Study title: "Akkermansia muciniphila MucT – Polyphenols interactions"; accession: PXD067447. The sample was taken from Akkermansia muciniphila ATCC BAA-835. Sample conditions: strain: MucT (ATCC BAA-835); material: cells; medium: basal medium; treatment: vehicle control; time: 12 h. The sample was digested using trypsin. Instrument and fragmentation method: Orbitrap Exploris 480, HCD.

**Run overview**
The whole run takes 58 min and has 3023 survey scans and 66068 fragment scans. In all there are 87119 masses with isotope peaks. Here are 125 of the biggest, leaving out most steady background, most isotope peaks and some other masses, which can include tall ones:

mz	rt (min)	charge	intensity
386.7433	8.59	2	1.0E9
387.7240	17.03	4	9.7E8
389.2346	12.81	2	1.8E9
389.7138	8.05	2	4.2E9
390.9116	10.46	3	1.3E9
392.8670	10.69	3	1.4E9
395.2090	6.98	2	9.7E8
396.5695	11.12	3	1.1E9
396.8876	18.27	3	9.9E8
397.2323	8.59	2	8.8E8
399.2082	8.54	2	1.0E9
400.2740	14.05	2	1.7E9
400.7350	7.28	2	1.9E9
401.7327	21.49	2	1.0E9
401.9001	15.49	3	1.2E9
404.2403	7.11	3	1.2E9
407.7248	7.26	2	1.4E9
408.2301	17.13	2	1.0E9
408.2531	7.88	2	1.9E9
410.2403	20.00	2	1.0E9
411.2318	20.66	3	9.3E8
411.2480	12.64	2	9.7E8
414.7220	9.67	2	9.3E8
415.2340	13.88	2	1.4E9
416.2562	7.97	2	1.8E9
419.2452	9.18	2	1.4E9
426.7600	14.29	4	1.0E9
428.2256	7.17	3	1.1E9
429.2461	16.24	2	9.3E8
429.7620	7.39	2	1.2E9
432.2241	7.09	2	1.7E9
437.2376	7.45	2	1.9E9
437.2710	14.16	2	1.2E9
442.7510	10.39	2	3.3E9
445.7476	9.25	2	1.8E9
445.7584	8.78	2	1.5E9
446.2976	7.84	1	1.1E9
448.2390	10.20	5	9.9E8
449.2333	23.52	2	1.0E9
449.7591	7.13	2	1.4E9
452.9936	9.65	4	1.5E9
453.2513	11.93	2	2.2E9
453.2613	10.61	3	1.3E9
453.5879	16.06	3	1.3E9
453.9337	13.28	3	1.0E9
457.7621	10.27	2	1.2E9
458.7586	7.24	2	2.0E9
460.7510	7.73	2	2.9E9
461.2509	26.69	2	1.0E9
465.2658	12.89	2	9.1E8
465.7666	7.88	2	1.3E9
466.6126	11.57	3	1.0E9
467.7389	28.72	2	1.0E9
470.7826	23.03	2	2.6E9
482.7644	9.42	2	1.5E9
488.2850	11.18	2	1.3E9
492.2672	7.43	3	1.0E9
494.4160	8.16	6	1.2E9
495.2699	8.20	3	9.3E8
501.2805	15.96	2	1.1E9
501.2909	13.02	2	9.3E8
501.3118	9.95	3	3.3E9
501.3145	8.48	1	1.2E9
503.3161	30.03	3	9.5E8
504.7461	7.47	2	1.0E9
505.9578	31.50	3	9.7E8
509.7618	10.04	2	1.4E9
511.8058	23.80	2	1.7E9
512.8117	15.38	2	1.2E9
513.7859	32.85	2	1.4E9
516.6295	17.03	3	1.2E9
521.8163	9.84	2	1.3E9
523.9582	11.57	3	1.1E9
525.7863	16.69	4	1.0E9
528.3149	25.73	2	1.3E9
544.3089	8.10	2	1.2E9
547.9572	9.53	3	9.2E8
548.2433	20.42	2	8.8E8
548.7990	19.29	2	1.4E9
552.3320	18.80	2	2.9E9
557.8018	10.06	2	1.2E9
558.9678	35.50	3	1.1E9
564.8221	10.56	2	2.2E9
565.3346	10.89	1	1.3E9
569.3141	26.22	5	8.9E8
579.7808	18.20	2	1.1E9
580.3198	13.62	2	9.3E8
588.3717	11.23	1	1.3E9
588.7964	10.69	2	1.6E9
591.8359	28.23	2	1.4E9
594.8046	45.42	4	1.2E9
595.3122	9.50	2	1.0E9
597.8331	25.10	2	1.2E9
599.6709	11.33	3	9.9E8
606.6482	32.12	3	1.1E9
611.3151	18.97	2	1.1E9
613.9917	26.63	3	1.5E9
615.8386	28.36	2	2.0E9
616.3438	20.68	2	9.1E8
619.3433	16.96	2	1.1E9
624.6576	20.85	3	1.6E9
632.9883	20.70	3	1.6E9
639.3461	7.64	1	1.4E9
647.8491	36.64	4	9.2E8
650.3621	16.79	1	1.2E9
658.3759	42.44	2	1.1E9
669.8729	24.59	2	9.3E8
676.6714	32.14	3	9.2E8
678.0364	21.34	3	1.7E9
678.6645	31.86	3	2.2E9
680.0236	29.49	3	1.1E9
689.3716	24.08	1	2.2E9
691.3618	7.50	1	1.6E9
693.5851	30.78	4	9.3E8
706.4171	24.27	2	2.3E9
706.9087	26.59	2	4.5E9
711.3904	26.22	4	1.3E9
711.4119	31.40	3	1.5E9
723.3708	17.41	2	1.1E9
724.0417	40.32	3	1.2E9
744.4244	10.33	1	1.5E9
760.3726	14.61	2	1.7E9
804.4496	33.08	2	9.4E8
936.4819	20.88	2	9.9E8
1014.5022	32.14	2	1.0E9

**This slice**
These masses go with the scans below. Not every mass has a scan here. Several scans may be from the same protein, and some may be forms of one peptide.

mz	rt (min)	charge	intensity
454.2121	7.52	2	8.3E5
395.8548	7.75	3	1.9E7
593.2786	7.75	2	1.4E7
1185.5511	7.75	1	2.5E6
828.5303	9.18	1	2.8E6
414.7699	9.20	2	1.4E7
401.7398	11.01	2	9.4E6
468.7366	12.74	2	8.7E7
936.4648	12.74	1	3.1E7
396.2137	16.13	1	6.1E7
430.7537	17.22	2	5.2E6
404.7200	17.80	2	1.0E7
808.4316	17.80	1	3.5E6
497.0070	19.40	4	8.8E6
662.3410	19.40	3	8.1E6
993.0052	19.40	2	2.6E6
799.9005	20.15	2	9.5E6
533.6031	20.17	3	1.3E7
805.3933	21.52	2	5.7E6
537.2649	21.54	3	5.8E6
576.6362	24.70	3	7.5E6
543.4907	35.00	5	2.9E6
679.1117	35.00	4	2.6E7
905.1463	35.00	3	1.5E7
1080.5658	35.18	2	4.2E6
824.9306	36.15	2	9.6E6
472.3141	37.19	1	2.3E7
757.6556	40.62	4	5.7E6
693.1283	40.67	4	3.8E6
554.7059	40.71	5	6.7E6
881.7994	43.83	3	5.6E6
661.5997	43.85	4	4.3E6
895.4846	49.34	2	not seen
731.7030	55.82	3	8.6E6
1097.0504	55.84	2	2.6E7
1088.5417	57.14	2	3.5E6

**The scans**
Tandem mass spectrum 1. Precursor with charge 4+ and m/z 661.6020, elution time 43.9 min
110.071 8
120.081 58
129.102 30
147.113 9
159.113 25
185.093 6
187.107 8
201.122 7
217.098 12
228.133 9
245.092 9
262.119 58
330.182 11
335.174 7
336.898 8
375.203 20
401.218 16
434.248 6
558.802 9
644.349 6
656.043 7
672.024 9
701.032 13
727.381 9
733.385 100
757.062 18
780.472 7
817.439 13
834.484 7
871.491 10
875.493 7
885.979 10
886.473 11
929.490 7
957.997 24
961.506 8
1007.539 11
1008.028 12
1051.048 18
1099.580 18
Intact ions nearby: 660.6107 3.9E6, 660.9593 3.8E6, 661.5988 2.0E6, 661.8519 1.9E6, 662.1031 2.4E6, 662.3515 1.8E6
Best hit: FNLAPSVGSHSWLSSLLRQEVGMK (0.99)
Protein: Peptidase C51 domain-containing protein (Amuc_0614, B2UPH4)
Identified fragments: 147.113 is y1, 335.174 is y3, 434.248 is y4, 817.439 is y14++, 885.979 is y15++, 929.490 is y16++, 957.997 is y17++, 1007.539 is y18++, 672.024 is y18+++, 1051.048 is y19++, 701.032 is y19+++, 1099.580 is y20++, 733.385 is y20+++, 757.062 is y21+++, 262.119 is b2, 375.203 is b3, 129.102 is y1-H2O, 245.092 is b2-NH3, 159.113 is int(SV-CO), 185.093 is int(PS), 187.107 is int(SV), 201.122 is int(LS), 228.133 is int(NL), 110.071 is Imm-H, 120.081 is Imm-F, 886.473 is y15++ iso1

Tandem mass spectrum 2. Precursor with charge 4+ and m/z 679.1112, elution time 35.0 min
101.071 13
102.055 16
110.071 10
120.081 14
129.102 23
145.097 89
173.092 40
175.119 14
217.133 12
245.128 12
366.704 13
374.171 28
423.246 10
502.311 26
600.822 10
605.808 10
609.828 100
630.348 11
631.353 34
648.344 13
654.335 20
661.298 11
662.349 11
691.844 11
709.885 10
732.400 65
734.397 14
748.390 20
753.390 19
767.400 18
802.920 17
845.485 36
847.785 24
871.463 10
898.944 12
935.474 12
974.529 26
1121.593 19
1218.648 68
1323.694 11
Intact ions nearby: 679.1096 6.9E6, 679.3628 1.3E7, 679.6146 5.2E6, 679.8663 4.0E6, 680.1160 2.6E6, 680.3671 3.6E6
Best hit: TAGSSHLVKDLADSLPFELTEAQKR (0.99)
Protein: Probable DNA 3'-5' helicase RecG (Amuc_1212, B2URF2)
Identified fragments: 175.119 is y1, 502.311 is y4, 631.353 is y5, 732.400 is y6, 366.704 is y6++, 845.485 is y7, 423.246 is y7++, 974.529 is y8, 1121.593 is y9, 1218.648 is y10, 609.828 is y10++, 709.885 is y12++, 767.400 is y13++, 802.920 is y14++, 847.785 is y23+++, 871.463 is y24+++, 173.092 is b2, 753.390 is b8, 691.844 is b14++, 748.390 is b15++, 600.822 is y10-H2O++, 145.097 is a2, 217.133 is int(PF-CO), 245.128 is int(PF), 374.171 is int(PFE), 101.071 is Imm-Q, 102.055 is Imm-E, 110.071 is Imm-H, 120.081 is Imm-F

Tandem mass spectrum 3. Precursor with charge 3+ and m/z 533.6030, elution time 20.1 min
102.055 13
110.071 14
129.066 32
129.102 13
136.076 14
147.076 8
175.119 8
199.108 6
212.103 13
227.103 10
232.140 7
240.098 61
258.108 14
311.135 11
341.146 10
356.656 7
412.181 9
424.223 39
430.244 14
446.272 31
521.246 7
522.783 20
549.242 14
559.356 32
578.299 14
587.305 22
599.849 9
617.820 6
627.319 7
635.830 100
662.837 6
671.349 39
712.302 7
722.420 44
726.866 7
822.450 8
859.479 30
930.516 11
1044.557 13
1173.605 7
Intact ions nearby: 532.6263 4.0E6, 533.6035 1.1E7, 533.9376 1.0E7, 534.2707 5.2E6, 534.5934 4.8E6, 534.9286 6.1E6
Best hit: EQAPENAHYITIGR (0.99)
Protein: ATP synthase gamma chain (atpG, B2UNX5)
Identified fragments: 175.119 is y1, 232.140 is y2, 446.272 is y4, 559.356 is y5, 722.420 is y6, 859.479 is y7, 430.244 is y7++, 930.516 is y8, 1044.557 is y9, 522.783 is y9++, 1173.605 is y10, 587.305 is y10++, 635.830 is y11++, 424.223 is y11+++, 671.349 is y12++, 258.108 is b2, 578.299 is y10-H2O++, 627.319 is y11-NH3++, 662.837 is y12-NH3++, 726.866 is y13-NH3++, 240.098 is b2-H2O, 311.135 is b3-H2O, 102.055 is a1, 199.108 is int(PE-CO), 227.103 is int(PE), 341.146 is int(PEN), 412.181 is int(APEN), 549.242 is int(PENAH), 712.302 is int(PENAHY), 110.071 is Imm-H, 136.076 is Imm-Y

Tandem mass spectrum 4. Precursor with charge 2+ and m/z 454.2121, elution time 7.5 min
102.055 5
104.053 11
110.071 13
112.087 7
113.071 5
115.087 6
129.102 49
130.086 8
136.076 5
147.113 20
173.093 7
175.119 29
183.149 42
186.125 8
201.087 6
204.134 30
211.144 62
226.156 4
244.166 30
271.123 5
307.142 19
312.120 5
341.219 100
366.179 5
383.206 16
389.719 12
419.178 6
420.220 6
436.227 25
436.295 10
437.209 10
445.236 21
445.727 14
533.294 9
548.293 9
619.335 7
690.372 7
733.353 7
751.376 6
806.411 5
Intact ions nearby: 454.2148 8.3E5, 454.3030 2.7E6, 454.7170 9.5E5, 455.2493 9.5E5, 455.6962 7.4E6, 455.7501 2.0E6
Best hit: no reliable match

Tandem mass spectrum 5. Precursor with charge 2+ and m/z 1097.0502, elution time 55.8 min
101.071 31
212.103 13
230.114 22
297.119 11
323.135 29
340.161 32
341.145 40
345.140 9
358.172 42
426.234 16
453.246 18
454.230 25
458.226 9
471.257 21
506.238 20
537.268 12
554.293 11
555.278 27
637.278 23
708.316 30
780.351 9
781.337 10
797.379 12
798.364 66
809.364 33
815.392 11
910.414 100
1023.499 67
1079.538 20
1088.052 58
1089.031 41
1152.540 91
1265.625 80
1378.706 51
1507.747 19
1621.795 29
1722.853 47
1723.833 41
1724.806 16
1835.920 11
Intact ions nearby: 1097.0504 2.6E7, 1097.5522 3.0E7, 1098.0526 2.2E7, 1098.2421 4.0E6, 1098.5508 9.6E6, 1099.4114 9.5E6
Best hit: QTQITNELLEITTAMRAME (0.99)
Protein: ATP synthase gamma chain (atpG, B2UNX5)
Identified fragments: 506.238 is y4, 637.278 is y5, 708.316 is y6, 809.364 is y7, 910.414 is y8, 1023.499 is y9, 1152.540 is y10, 1265.625 is y11, 1378.706 is y12, 1507.747 is y13, 1621.795 is y14, 1722.853 is y15, 1835.920 is y16, 230.114 is b2, 358.172 is b3, 471.257 is b4, 815.392 is b7, 212.103 is b2-H2O, 340.161 is b3-H2O, 341.145 is b3-NH3, 453.246 is b4-H2O, 454.230 is b4-NH3, 554.293 is b5-H2O, 555.278 is b5-NH3, 797.379 is b7-H2O, 798.364 is b7-NH3, 101.071 is a1, 1088.052 is precursor-H2O++, 345.140 is int(TNE), 458.226 is int(ITNE)

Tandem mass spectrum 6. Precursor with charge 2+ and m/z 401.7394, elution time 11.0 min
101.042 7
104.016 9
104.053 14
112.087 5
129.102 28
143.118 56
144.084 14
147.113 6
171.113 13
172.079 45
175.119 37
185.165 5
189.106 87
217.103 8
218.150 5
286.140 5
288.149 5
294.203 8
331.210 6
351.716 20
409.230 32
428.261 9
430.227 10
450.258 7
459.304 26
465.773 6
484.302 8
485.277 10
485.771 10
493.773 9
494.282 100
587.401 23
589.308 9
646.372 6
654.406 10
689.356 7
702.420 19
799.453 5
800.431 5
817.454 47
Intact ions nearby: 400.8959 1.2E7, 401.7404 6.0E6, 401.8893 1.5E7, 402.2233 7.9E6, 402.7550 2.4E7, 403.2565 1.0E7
Best hit: MGIAVRR (0.40)
Protein: Probable DNA 3'-5' helicase RecG (Amuc_1212, B2URF2), if the peptide is right
Identified fragments: 175.119 is y1, 484.302 is y4-NH3, 654.406 is y6-NH3, 104.053 is Imm-M, 112.087 is Imm-R-NH3

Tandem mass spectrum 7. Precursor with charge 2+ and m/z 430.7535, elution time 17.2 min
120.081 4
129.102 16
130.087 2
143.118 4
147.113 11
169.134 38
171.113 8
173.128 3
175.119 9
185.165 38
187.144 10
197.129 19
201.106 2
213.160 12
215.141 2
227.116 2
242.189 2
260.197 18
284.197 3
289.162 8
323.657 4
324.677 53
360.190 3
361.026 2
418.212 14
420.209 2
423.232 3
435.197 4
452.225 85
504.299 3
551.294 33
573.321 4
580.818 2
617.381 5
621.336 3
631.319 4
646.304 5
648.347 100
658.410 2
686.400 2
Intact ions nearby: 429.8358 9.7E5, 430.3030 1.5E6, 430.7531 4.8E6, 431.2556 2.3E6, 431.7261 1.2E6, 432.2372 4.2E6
Best hit: IVPVYGGR (0.99)
Protein: Probable DNA 3'-5' helicase RecG (Amuc_1212, B2URF2)
Identified fragments: 175.119 is y1, 289.162 is y3, 452.225 is y4, 551.294 is y5, 648.347 is y6, 324.677 is y6++, 213.160 is b2, 435.197 is y4-NH3, 631.319 is y6-NH3, 185.165 is a2, 169.134 is int(VP-CO), 197.129 is int(VP), 360.190 is int(PVY)
Likely co-fragmented peptide: SRICIIR, 2+, precursor 430.76. Ions: 504.299 is y4, 573.321 is b5, 617.381 is y5, 686.400 is b6

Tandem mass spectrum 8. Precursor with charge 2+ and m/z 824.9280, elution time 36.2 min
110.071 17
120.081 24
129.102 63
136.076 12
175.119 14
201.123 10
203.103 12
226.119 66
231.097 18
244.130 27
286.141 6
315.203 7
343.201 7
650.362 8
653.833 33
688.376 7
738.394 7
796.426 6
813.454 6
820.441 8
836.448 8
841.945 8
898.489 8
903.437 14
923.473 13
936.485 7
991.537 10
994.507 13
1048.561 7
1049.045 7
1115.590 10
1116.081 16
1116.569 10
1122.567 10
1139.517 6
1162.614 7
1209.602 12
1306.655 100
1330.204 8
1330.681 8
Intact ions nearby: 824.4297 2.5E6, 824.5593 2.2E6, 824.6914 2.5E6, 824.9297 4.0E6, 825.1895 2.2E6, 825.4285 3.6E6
Best hit: GSVVPSGAASWYQALR (0.99)
Protein: Peptidase C51 domain-containing protein (Amuc_0614, B2UPH4)
Identified fragments: 175.119 is y1, 650.362 is y5, 836.448 is y6, 923.473 is y7, 994.507 is y8, 1122.567 is y10, 1209.602 is y11, 1306.655 is y12, 653.833 is y12++, 796.426 is y15++, 244.130 is b3, 343.201 is b4, 226.119 is b3-H2O, 315.203 is a4, 136.076 is Imm-Y

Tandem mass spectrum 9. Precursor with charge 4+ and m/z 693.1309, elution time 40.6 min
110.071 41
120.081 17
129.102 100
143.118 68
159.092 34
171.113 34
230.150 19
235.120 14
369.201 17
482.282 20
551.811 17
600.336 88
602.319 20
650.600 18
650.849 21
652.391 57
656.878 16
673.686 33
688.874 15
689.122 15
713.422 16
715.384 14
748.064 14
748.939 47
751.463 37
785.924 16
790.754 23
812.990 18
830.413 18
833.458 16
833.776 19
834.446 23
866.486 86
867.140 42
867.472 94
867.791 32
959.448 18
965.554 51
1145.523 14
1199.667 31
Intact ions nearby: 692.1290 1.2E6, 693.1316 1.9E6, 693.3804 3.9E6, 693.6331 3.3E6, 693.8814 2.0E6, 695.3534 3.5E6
Best hit: AVTKEWDEWKALLPHVDVGLLHGR (0.99)
Protein: Probable DNA 3'-5' helicase RecG (Amuc_1212, B2URF2)
Identified fragments: 369.201 is y3, 482.282 is y4, 652.391 is y6, 751.463 is y7, 866.486 is y8, 965.554 is y9, 551.811 is y10++, 1199.667 is y11, 600.336 is y11++, 656.878 is y12++, 713.422 is y13++, 748.939 is y14++, 812.990 is y15++, 790.754 is y20+++, 833.458 is y21+++, 867.140 is y22+++, 650.600 is y22++++, 171.113 is b2, 715.384 is b6, 830.413 is b7, 959.448 is b8, 1145.523 is b9, 785.924 is b13++, 834.446 is b14++, 602.319 is b15+++, 673.686 is b17+++, 143.118 is a2, 688.874 is precursor-NH3++++, 230.150 is int(TK), 235.120 is int(PH), 110.071 is Imm-H, 159.092 is Imm-W, 650.849 is y22++++ iso1, 689.122 is precursor-NH3++++ iso1, 867.472 is y22+++ iso1

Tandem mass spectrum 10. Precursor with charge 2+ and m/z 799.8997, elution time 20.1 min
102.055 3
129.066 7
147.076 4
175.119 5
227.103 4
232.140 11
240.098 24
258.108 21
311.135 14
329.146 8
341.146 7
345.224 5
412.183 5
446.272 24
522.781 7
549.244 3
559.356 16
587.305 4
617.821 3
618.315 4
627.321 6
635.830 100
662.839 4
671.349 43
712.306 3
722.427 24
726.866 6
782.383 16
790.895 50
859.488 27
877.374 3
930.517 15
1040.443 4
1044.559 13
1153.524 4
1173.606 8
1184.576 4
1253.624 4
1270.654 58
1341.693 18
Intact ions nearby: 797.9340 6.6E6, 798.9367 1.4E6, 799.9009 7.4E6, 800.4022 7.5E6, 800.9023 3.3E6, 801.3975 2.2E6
The same neutral mass as scan 3, in a different charge state and at about the same time. The peaks in common include scan 3's y5, y8, y9, y9++, y10, y10++, y11++ and y12++.
Best hit: EQAPENAHYITIGR (0.99)
Protein: ATP synthase gamma chain (atpG, B2UNX5)
Identified fragments: 175.119 is y1, 232.140 is y2, 345.224 is y3, 446.272 is y4, 559.356 is y5, 930.517 is y8, 1044.559 is y9, 522.781 is y9++, 1173.606 is y10, 587.305 is y10++, 1270.654 is y11, 635.830 is y11++, 1341.693 is y12, 671.349 is y12++, 258.108 is b2, 329.146 is b3, 877.374 is b8, 1040.443 is b9, 1153.524 is b10, 1253.624 is y11-NH3, 627.321 is y11-NH3++, 662.839 is y12-NH3++, 726.866 is y13-NH3++, 240.098 is b2-H2O, 311.135 is b3-H2O, 102.055 is a1, 790.895 is precursor-H2O++, 227.103 is int(PE), 341.146 is int(PEN), 412.183 is int(APEN), 549.244 is int(PENAH), 712.306 is int(PENAHY)

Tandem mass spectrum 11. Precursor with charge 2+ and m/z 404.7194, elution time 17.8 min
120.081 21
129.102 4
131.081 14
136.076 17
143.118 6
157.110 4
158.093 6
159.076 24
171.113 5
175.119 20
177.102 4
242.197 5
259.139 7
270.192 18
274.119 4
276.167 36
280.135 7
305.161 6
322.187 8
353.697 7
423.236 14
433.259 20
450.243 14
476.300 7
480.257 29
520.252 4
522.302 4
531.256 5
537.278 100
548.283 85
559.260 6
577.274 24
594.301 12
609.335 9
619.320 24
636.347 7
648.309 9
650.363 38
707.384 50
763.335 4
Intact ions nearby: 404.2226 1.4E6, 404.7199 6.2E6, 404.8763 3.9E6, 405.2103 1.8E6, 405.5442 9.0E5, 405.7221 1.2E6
Best hit: TGLSQFR (0.99)
Protein: Peptidase C51 domain-containing protein (Amuc_0614, B2UPH4)
Identified fragments: 175.119 is y1, 322.187 is y2, 450.243 is y3, 537.278 is y4, 650.363 is y5, 707.384 is y6, 159.076 is b2, 157.110 is y1-H2O, 158.093 is y1-NH3, 305.161 is y2-NH3, 520.252 is y4-NH3, 131.081 is a2, 143.118 is int(GL-CO), 171.113 is int(GL), 120.081 is Imm-F
Likely co-fragmented peptide: RLYDANGFTR, 3+, precursor 404.88. Ions: 270.192 is b2, 276.167 is y2, 423.236 is y3, 433.259 is b3, 480.257 is y4, 548.283 is b4, 594.301 is y5, 619.320 is b5

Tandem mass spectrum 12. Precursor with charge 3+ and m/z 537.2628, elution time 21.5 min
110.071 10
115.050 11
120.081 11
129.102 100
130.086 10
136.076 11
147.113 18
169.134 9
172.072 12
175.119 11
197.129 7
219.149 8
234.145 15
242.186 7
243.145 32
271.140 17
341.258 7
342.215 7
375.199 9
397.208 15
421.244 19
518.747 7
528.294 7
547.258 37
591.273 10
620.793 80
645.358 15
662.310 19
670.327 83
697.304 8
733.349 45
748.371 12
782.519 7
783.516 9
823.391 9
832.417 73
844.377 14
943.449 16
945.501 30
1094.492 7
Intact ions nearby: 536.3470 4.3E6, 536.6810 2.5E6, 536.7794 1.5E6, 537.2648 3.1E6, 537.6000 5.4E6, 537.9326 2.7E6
Best hit: GGIAAM[Oxidation]GQDLGVDFSR (0.90)
Protein: 7-cyano-7-deazaguanine synthase (queC, B2UN88)
Identified fragments: 175.119 is y1, 397.208 is y7++, 518.747 is y9++, 547.258 is y10++, 620.793 is y11++, 748.371 is y14++, 115.050 is b2, 120.081 is Imm-F

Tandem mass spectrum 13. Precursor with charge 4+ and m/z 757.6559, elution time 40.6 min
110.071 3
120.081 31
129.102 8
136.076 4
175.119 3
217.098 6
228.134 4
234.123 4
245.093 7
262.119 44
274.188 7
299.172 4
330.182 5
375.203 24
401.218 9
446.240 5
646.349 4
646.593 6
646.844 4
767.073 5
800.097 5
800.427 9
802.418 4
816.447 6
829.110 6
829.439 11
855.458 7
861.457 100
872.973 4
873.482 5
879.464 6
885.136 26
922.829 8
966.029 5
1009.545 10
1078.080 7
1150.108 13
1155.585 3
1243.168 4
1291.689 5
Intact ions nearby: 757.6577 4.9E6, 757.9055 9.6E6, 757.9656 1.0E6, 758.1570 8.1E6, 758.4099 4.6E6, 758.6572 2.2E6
Relative to scan 1, the neutral mass is about 384.22 Da heavier. Shared peaks include scan 1's b2 and b3. Moved by the same mass, divided by the ion's charge: scan 1's y14++ to 1009.545 (y17++ here), y15++ to 1078.080 (y18++ here), y17++ to 1150.108 (y20++ here), y18+++ to 800.097 (y21+++ here), y19++ to 1243.168 (y22++ here).
Best hit: FNLAPSVGSHSWLSSLLRQEVGMKEVR (0.99)
Protein: Peptidase C51 domain-containing protein (Amuc_0614, B2UPH4)
Identified fragments: 175.119 is y1, 274.188 is y2, 816.447 is y14++, 966.029 is y16++, 1009.545 is y17++, 1078.080 is y18++, 1150.108 is y20++, 767.073 is y20+++, 800.097 is y21+++, 1243.168 is y22++, 829.110 is y22+++, 1291.689 is y23++, 861.457 is y23+++, 885.136 is y24+++, 922.829 is y25+++, 262.119 is b2, 375.203 is b3, 446.240 is b4, 401.218 is y7-NH3++, 245.093 is b2-NH3, 234.123 is a2, 228.134 is int(NL), 299.172 is int(NLA), 110.071 is Imm-H, 120.081 is Imm-F, 800.427 is y21+++ iso1, 829.439 is y22+++ iso1

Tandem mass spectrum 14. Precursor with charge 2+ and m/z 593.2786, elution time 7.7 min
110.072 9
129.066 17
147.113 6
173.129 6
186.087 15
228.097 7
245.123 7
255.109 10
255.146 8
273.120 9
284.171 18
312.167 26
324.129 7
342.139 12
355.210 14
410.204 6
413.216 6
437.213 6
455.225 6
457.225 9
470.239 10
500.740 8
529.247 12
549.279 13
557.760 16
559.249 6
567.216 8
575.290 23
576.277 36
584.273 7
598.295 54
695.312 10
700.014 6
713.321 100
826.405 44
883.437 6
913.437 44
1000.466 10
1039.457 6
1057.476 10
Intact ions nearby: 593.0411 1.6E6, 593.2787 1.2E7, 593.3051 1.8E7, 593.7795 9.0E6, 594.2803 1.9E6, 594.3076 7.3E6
Best hit: AGGSSLDGADAHK (0.99)
Protein: ATP synthase gamma chain (atpG, B2UNX5)
Identified fragments: 147.113 is y1, 284.171 is y2, 355.210 is y3, 470.239 is y4, 598.295 is y6, 713.321 is y7, 826.405 is y8, 913.437 is y9, 457.225 is y9++, 1000.466 is y10, 500.740 is y10++, 1057.476 is y11, 529.247 is y11++, 557.760 is y12++, 129.066 is b2, 186.087 is b3, 273.120 is b4, 1039.457 is b12, 695.312 is y7-H2O, 255.109 is b4-H2O, 342.139 is b5-H2O, 455.225 is b6-H2O, 245.123 is a4, 584.273 is precursor-H2O++, 324.129 is int(DAH), 110.072 is Imm-H

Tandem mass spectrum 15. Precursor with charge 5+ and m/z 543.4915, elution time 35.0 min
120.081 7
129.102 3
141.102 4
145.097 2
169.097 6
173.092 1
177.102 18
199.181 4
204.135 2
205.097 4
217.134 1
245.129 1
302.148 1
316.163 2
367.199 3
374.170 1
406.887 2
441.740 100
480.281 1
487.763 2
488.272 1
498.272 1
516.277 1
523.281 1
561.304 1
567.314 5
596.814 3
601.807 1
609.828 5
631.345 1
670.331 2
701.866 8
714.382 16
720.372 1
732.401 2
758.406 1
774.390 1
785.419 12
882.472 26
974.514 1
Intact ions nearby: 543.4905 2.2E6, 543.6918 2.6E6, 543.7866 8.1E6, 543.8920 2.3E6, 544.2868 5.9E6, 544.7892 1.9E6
Same neutral mass as scan 2, at another charge and at about the same time. The peaks in common include scan 2's b2, y5, y6, y8 and y10++.
Best hit: TAGSSHLVKDLADSLPFELTEAQKR (0.90)
Protein: Probable DNA 3'-5' helicase RecG (Amuc_1212, B2URF2)
Identified fragments: 631.345 is y5, 732.401 is y6, 974.514 is y8, 487.763 is y8++, 561.304 is y9++, 609.828 is y10++, 406.887 is y10+++, 523.281 is y24^5, 173.092 is b2, 714.382 is y6-H2O, 758.406 is y13-H2O++, 145.097 is a2, 120.081 is Imm-F
Likely co-fragmented peptide: GFPAFSIYGK, 2+, precursor 543.79. Ions: 204.135 is y2, 205.097 is b2, 302.148 is b3, 367.199 is y3, 480.281 is y4, 567.314 is y5, 720.372 is b7, 785.419 is y7, 882.472 is y8

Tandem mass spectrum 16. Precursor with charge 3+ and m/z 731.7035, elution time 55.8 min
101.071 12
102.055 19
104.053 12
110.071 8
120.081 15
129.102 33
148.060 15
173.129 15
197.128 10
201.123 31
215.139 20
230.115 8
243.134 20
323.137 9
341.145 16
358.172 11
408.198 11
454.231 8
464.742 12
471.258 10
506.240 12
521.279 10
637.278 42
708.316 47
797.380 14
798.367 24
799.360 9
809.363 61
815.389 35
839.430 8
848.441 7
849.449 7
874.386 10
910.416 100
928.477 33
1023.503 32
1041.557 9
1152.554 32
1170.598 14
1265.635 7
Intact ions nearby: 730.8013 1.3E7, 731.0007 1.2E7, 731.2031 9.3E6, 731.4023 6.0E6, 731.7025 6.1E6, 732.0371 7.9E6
The same neutral mass as scan 5, in a different charge state and at about the same time. Recurring here: scan 5's y4, y5, y6, y7, y8, y9, y10 and y11.
Best hit: QTQITNELLEITTAMRAME (0.99)
Protein: ATP synthase gamma chain (atpG, B2UNX5)
Identified fragments: 148.060 is y1, 506.240 is y4, 637.278 is y5, 708.316 is y6, 809.363 is y7, 910.416 is y8, 1023.503 is y9, 1152.554 is y10, 1265.635 is y11, 230.115 is b2, 358.172 is b3, 471.258 is b4, 815.389 is b7, 928.477 is b8, 1041.557 is b9, 1170.598 is b10, 341.145 is b3-NH3, 454.231 is b4-NH3, 797.380 is b7-H2O, 798.367 is b7-NH3, 101.071 is a1, 197.128 is int(IT-H2O), 215.139 is int(IT), 243.134 is int(EL), 102.055 is Imm-E, 104.053 is Imm-M

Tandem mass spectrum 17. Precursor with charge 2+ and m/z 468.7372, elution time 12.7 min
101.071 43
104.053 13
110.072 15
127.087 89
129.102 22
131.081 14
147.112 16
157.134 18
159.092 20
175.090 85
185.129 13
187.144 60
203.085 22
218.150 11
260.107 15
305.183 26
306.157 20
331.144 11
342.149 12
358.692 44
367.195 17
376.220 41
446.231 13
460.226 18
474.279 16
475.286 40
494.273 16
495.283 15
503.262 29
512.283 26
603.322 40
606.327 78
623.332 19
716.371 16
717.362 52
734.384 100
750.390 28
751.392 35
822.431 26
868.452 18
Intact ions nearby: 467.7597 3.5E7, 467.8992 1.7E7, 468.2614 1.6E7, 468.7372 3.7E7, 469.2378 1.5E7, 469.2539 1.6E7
Best hit: AMQMVASAK (0.99)
Protein: ATP synthase gamma chain (atpG, B2UNX5)
Identified fragments: 147.112 is y1, 218.150 is y2, 305.183 is y3, 376.220 is y4, 475.286 is y5, 606.327 is y6, 734.384 is y7, 203.085 is b2, 331.144 is b3, 129.102 is y1-H2O, 716.371 is y7-H2O, 717.362 is y7-NH3, 358.692 is y7-H2O++, 175.090 is a2, 460.226 is precursor-NH3++, 260.107 is int(MQ), 101.071 is Imm-Q, 104.053 is Imm-M

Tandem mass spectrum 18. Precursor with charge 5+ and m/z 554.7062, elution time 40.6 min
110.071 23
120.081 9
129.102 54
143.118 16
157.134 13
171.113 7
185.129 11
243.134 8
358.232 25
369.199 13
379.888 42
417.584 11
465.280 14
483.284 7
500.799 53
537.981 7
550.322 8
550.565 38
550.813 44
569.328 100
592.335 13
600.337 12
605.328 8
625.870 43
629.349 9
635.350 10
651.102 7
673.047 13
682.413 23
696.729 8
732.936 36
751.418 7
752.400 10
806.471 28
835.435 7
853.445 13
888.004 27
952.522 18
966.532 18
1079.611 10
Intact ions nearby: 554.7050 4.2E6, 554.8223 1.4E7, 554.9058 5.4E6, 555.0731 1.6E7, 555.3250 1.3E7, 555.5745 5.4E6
Same neutral mass as scan 9, in a different charge state and at about the same time. Recurring here: that scan's b2, y3 and y11++.
Best hit: AVTKEWDEWKALLPHVDVGLLHGR (0.60)
Protein: Probable DNA 3'-5' helicase RecG (Amuc_1212, B2URF2), if the peptide is right
Identified fragments: 369.199 is y3, 483.284 is y9++, 600.337 is y11++, 171.113 is b2, 952.522 is b16++, 635.350 is b16+++, 143.118 is a2, 110.071 is Imm-H
Likely co-fragmented peptide: KALEYFTLIHAVDSLRLAR, 4+, precursor 554.82. Ions: 605.328 is b5, 752.400 is b6, 853.445 is b7, 966.532 is b8

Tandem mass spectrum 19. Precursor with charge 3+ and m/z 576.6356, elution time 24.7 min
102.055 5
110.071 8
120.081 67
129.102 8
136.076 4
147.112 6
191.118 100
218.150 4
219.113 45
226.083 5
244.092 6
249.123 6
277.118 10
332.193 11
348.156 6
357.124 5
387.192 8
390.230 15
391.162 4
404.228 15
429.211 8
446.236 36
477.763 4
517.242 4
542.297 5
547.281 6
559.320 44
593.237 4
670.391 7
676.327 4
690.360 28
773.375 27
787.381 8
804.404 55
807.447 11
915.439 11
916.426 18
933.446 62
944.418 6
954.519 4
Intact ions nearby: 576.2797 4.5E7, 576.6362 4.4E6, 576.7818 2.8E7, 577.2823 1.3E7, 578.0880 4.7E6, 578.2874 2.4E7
Best hit: TALRDLHFPETAEAR at M+1 (0.90)
Protein: Probable DNA 3'-5' helicase RecG (Amuc_1212, B2URF2)
Identified fragments: 446.236 is y4, 547.281 is y5, 676.327 is y6, 773.375 is y7, 387.192 is y7++, 670.391 is b6, 807.447 is b7, 404.228 is b7++, 954.519 is b8, 477.763 is b8++, 429.211 is y4-NH3, 102.055 is Imm-E, 110.071 is Imm-H, 120.081 is Imm-F

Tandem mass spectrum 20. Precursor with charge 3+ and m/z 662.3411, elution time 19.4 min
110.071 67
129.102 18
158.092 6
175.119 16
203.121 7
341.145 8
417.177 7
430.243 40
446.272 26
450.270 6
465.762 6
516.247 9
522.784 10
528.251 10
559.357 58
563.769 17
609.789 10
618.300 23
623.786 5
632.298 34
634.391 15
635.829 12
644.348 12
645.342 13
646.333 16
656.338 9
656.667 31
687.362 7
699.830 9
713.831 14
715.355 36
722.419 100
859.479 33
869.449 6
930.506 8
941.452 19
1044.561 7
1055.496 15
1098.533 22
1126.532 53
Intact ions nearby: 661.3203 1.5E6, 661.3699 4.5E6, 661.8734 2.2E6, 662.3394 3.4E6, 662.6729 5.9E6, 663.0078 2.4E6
Compared with scan 3, the neutral mass is about 386.21 Da heavier. Recurring here: that scan's y4, y5, y6, y7, y7++, y9, y9++ and y11++.
Best hit: MVREQAPENAHYITIGR (0.99)
Protein: ATP synthase gamma chain (atpG, B2UNX5)
Identified fragments: 175.119 is y1, 446.272 is y4, 559.357 is y5, 722.419 is y6, 859.479 is y7, 430.243 is y7++, 465.762 is y8++, 1044.561 is y9, 522.784 is y9++, 635.829 is y11++, 715.355 is b6, 941.452 is b8, 1055.496 is b9, 528.251 is b9++, 1126.532 is b10, 563.769 is b10++, 632.298 is b11++, 713.831 is b12++, 158.092 is y1-NH3, 623.786 is b11-NH3++, 203.121 is a2, 687.362 is a6, 1098.533 is a10, 656.338 is precursor-H2O+++, 656.667 is precursor-NH3+++, 341.145 is int(PEN), 110.071 is Imm-H

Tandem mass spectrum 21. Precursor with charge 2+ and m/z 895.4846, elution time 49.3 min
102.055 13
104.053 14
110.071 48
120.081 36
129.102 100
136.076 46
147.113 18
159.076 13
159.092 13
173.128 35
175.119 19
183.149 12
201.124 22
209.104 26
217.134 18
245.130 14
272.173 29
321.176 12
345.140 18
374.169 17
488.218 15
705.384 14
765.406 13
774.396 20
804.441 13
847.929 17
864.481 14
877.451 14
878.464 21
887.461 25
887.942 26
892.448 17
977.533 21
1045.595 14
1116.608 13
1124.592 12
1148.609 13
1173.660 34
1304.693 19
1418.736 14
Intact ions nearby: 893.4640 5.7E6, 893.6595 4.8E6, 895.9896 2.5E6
Best hit: unidentified

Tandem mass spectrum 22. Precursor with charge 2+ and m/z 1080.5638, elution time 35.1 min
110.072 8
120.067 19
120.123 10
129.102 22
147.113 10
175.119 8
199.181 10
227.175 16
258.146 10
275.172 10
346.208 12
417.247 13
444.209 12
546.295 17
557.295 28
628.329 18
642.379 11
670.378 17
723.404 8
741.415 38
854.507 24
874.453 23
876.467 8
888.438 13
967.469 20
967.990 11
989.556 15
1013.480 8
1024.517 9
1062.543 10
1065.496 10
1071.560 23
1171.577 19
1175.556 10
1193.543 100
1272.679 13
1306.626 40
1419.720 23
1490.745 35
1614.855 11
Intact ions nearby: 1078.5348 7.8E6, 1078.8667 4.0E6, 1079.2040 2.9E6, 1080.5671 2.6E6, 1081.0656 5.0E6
Best hit: no peptide assigned

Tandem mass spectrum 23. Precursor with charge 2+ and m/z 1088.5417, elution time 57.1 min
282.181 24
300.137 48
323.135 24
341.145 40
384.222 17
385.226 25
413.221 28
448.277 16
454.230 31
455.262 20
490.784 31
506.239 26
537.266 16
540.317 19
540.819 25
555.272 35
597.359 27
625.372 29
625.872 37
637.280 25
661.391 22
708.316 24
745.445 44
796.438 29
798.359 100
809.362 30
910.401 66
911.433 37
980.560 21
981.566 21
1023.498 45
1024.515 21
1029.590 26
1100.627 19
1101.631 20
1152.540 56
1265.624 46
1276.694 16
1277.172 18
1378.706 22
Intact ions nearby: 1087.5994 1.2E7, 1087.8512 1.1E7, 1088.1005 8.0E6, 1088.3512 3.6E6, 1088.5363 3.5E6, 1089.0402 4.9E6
Compared with scan 5, the neutral mass is about 17.02 Da lighter. Recurring here: scan 5's y5, y6, y7, y8, y9, y10, y11 and y12. Shifted by that mass: scan 5's b3 to 341.145, b4 to 454.230, b7 to 798.359.
Best hit: [Gln->pyro-Glu]-QTQITNELLEITTAMRAME (0.99)
Protein: ATP synthase gamma chain (atpG, B2UNX5)
Identified fragments: 506.239 is y4, 637.280 is y5, 708.316 is y6, 809.362 is y7, 910.401 is y8, 1023.498 is y9, 1152.540 is y10, 1265.624 is y11, 1378.706 is y12, 341.145 is b3, 454.230 is b4, 555.272 is b5, 798.359 is b7, 911.433 is b8, 1024.515 is b9, 323.135 is b3-H2O, 537.266 is b5-H2O

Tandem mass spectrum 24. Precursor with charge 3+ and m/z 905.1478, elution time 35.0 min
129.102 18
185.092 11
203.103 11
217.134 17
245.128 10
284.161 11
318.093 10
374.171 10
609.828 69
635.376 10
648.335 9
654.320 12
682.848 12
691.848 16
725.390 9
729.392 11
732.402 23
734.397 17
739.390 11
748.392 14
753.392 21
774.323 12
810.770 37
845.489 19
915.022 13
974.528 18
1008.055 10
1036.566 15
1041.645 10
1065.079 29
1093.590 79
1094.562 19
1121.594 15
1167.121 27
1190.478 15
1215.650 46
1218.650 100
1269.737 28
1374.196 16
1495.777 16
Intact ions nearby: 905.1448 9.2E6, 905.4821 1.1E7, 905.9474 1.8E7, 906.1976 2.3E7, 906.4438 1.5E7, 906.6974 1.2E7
Same neutral mass as scan 15, at another charge and at about the same time. Recurring here: scan 15's y6, y8 and y10++.
Best hit: TAGSSHLVKDLADSLPFELTEAQKR (0.90)
Protein: Probable DNA 3'-5' helicase RecG (Amuc_1212, B2URF2)
Identified fragments: 732.402 is y6, 845.489 is y7, 974.528 is y8, 1121.594 is y9, 1218.650 is y10, 609.828 is y10++, 654.320 is b7, 753.392 is b8, 648.335 is b13++, 691.848 is b14++, 1495.777 is b15, 748.392 is b15++, 682.848 is b14-H2O++, 739.390 is b15-H2O++, 725.390 is a8, 217.134 is int(PF-CO), 245.128 is int(PF), 374.171 is int(PFE)
Likely co-fragmented peptide: TTVGDGGGEVSDDPFGGGGESSSGLKPMPSIRSLLQK, 4+, precursor 905.69. Ions: 203.103 is b2, 774.323 is b9, 1041.645 is y9, 1190.478 is b13, 1269.737 is y11

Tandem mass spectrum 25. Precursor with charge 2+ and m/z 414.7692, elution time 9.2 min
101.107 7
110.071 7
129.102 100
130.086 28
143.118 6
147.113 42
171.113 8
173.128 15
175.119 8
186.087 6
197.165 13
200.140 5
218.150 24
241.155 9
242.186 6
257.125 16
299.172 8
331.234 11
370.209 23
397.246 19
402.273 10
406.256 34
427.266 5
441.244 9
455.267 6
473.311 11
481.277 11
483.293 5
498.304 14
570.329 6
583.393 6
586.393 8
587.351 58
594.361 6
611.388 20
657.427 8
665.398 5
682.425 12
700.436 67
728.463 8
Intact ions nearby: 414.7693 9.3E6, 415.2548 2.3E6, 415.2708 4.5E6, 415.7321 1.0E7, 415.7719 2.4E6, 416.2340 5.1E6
Best hit: KLNAALAK (0.99)
Protein: ATP synthase gamma chain (atpG, B2UNX5)
Identified fragments: 147.113 is y1, 218.150 is y2, 331.234 is y3, 402.273 is y4, 473.311 is y5, 587.351 is y6, 700.436 is y7, 242.186 is b2, 427.266 is b4, 498.304 is b5, 611.388 is b6, 682.425 is b7, 129.102 is y1-H2O, 130.086 is y1-NH3, 200.140 is y2-H2O, 570.329 is y6-NH3, 481.277 is b5-NH3, 594.361 is b6-NH3, 665.398 is b7-NH3, 101.107 is a1, 583.393 is a6, 406.256 is precursor-NH3++, 186.087 is int(NA), 257.125 is int(NAA), 299.172 is int(LNA), 370.209 is int(LNAA)

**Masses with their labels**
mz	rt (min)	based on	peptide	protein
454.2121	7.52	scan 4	unlabelled	-
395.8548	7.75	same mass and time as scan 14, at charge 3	AGGSSLDGADAHK	atpG
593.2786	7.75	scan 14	AGGSSLDGADAHK	atpG
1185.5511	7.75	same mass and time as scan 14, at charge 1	AGGSSLDGADAHK	atpG
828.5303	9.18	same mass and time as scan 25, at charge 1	KLNAALAK	atpG
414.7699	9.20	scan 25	KLNAALAK	atpG
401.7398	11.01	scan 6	MGIAVRR (only a guess)	Probable DNA 3'-5' helicase RecG (B2URF2), if the peptide is right
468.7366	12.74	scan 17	AMQMVASAK	atpG
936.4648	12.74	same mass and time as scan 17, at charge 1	AMQMVASAK	atpG
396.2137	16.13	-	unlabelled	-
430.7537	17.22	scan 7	IVPVYGGR	Probable DNA 3'-5' helicase RecG (B2URF2)
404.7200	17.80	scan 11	TGLSQFR	Peptidase C51 domain-containing protein (B2UPH4)
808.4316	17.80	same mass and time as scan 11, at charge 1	TGLSQFR	Peptidase C51 domain-containing protein (B2UPH4)
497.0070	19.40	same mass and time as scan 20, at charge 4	MVREQAPENAHYITIGR	atpG
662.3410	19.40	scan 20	MVREQAPENAHYITIGR	atpG
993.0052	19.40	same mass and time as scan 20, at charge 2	MVREQAPENAHYITIGR	atpG
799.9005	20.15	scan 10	EQAPENAHYITIGR	atpG
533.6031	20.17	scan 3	EQAPENAHYITIGR	atpG
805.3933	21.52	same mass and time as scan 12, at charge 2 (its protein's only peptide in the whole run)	GGIAAM[Oxidation]GQDLGVDFSR	queC (rests on one peptide)
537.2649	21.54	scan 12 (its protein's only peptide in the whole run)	GGIAAM[Oxidation]GQDLGVDFSR	queC (rests on one peptide)
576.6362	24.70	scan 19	TALRDLHFPETAEAR at M+1	Probable DNA 3'-5' helicase RecG (B2URF2)
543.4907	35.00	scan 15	TAGSSHLVKDLADSLPFELTEAQKR	Probable DNA 3'-5' helicase RecG (B2URF2)
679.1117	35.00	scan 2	TAGSSHLVKDLADSLPFELTEAQKR	Probable DNA 3'-5' helicase RecG (B2URF2)
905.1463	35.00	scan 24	TAGSSHLVKDLADSLPFELTEAQKR	Probable DNA 3'-5' helicase RecG (B2URF2)
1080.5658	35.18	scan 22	unlabelled	-
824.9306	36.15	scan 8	GSVVPSGAASWYQALR	Peptidase C51 domain-containing protein (B2UPH4)
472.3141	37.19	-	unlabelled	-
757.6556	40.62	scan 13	FNLAPSVGSHSWLSSLLRQEVGMKEVR	Peptidase C51 domain-containing protein (B2UPH4)
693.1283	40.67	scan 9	AVTKEWDEWKALLPHVDVGLLHGR	Probable DNA 3'-5' helicase RecG (B2URF2)
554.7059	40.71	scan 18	AVTKEWDEWKALLPHVDVGLLHGR (uncertain)	Probable DNA 3'-5' helicase RecG (B2URF2), if the peptide is right
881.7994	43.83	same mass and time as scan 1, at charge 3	FNLAPSVGSHSWLSSLLRQEVGMK	Peptidase C51 domain-containing protein (B2UPH4)
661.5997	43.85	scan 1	FNLAPSVGSHSWLSSLLRQEVGMK	Peptidase C51 domain-containing protein (B2UPH4)
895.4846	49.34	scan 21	unlabelled	-
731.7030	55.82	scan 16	QTQITNELLEITTAMRAME	atpG
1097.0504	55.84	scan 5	QTQITNELLEITTAMRAME	atpG
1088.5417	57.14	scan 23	[Gln->pyro-Glu]-QTQITNELLEITTAMRAME	atpG

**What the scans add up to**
- Scans 1, 8, 11 and 13: 4 peptides of Peptidase C51 domain-containing protein (Amuc_0614, B2UPH4). These scans cover residues 29-51 and 234-260 of its 268 residues.
- Scans 2, 7, 9, 15, 19 and 24: 4 peptides of Probable DNA 3'-5' helicase RecG (Amuc_1212, B2URF2). These scans cover residues 170-177, 215-229, 263-287 and 505-528 of its 699 residues. Scans 6 and 18 may belong here too.
- Scans 3, 5, 10, 14, 16, 17, 20, 23 and 25: 6 peptides of ATP synthase gamma chain (atpG, B2UNX5). These scans cover residues 23-31, 97-121, 194-206 and 272-290 of its 290 residues.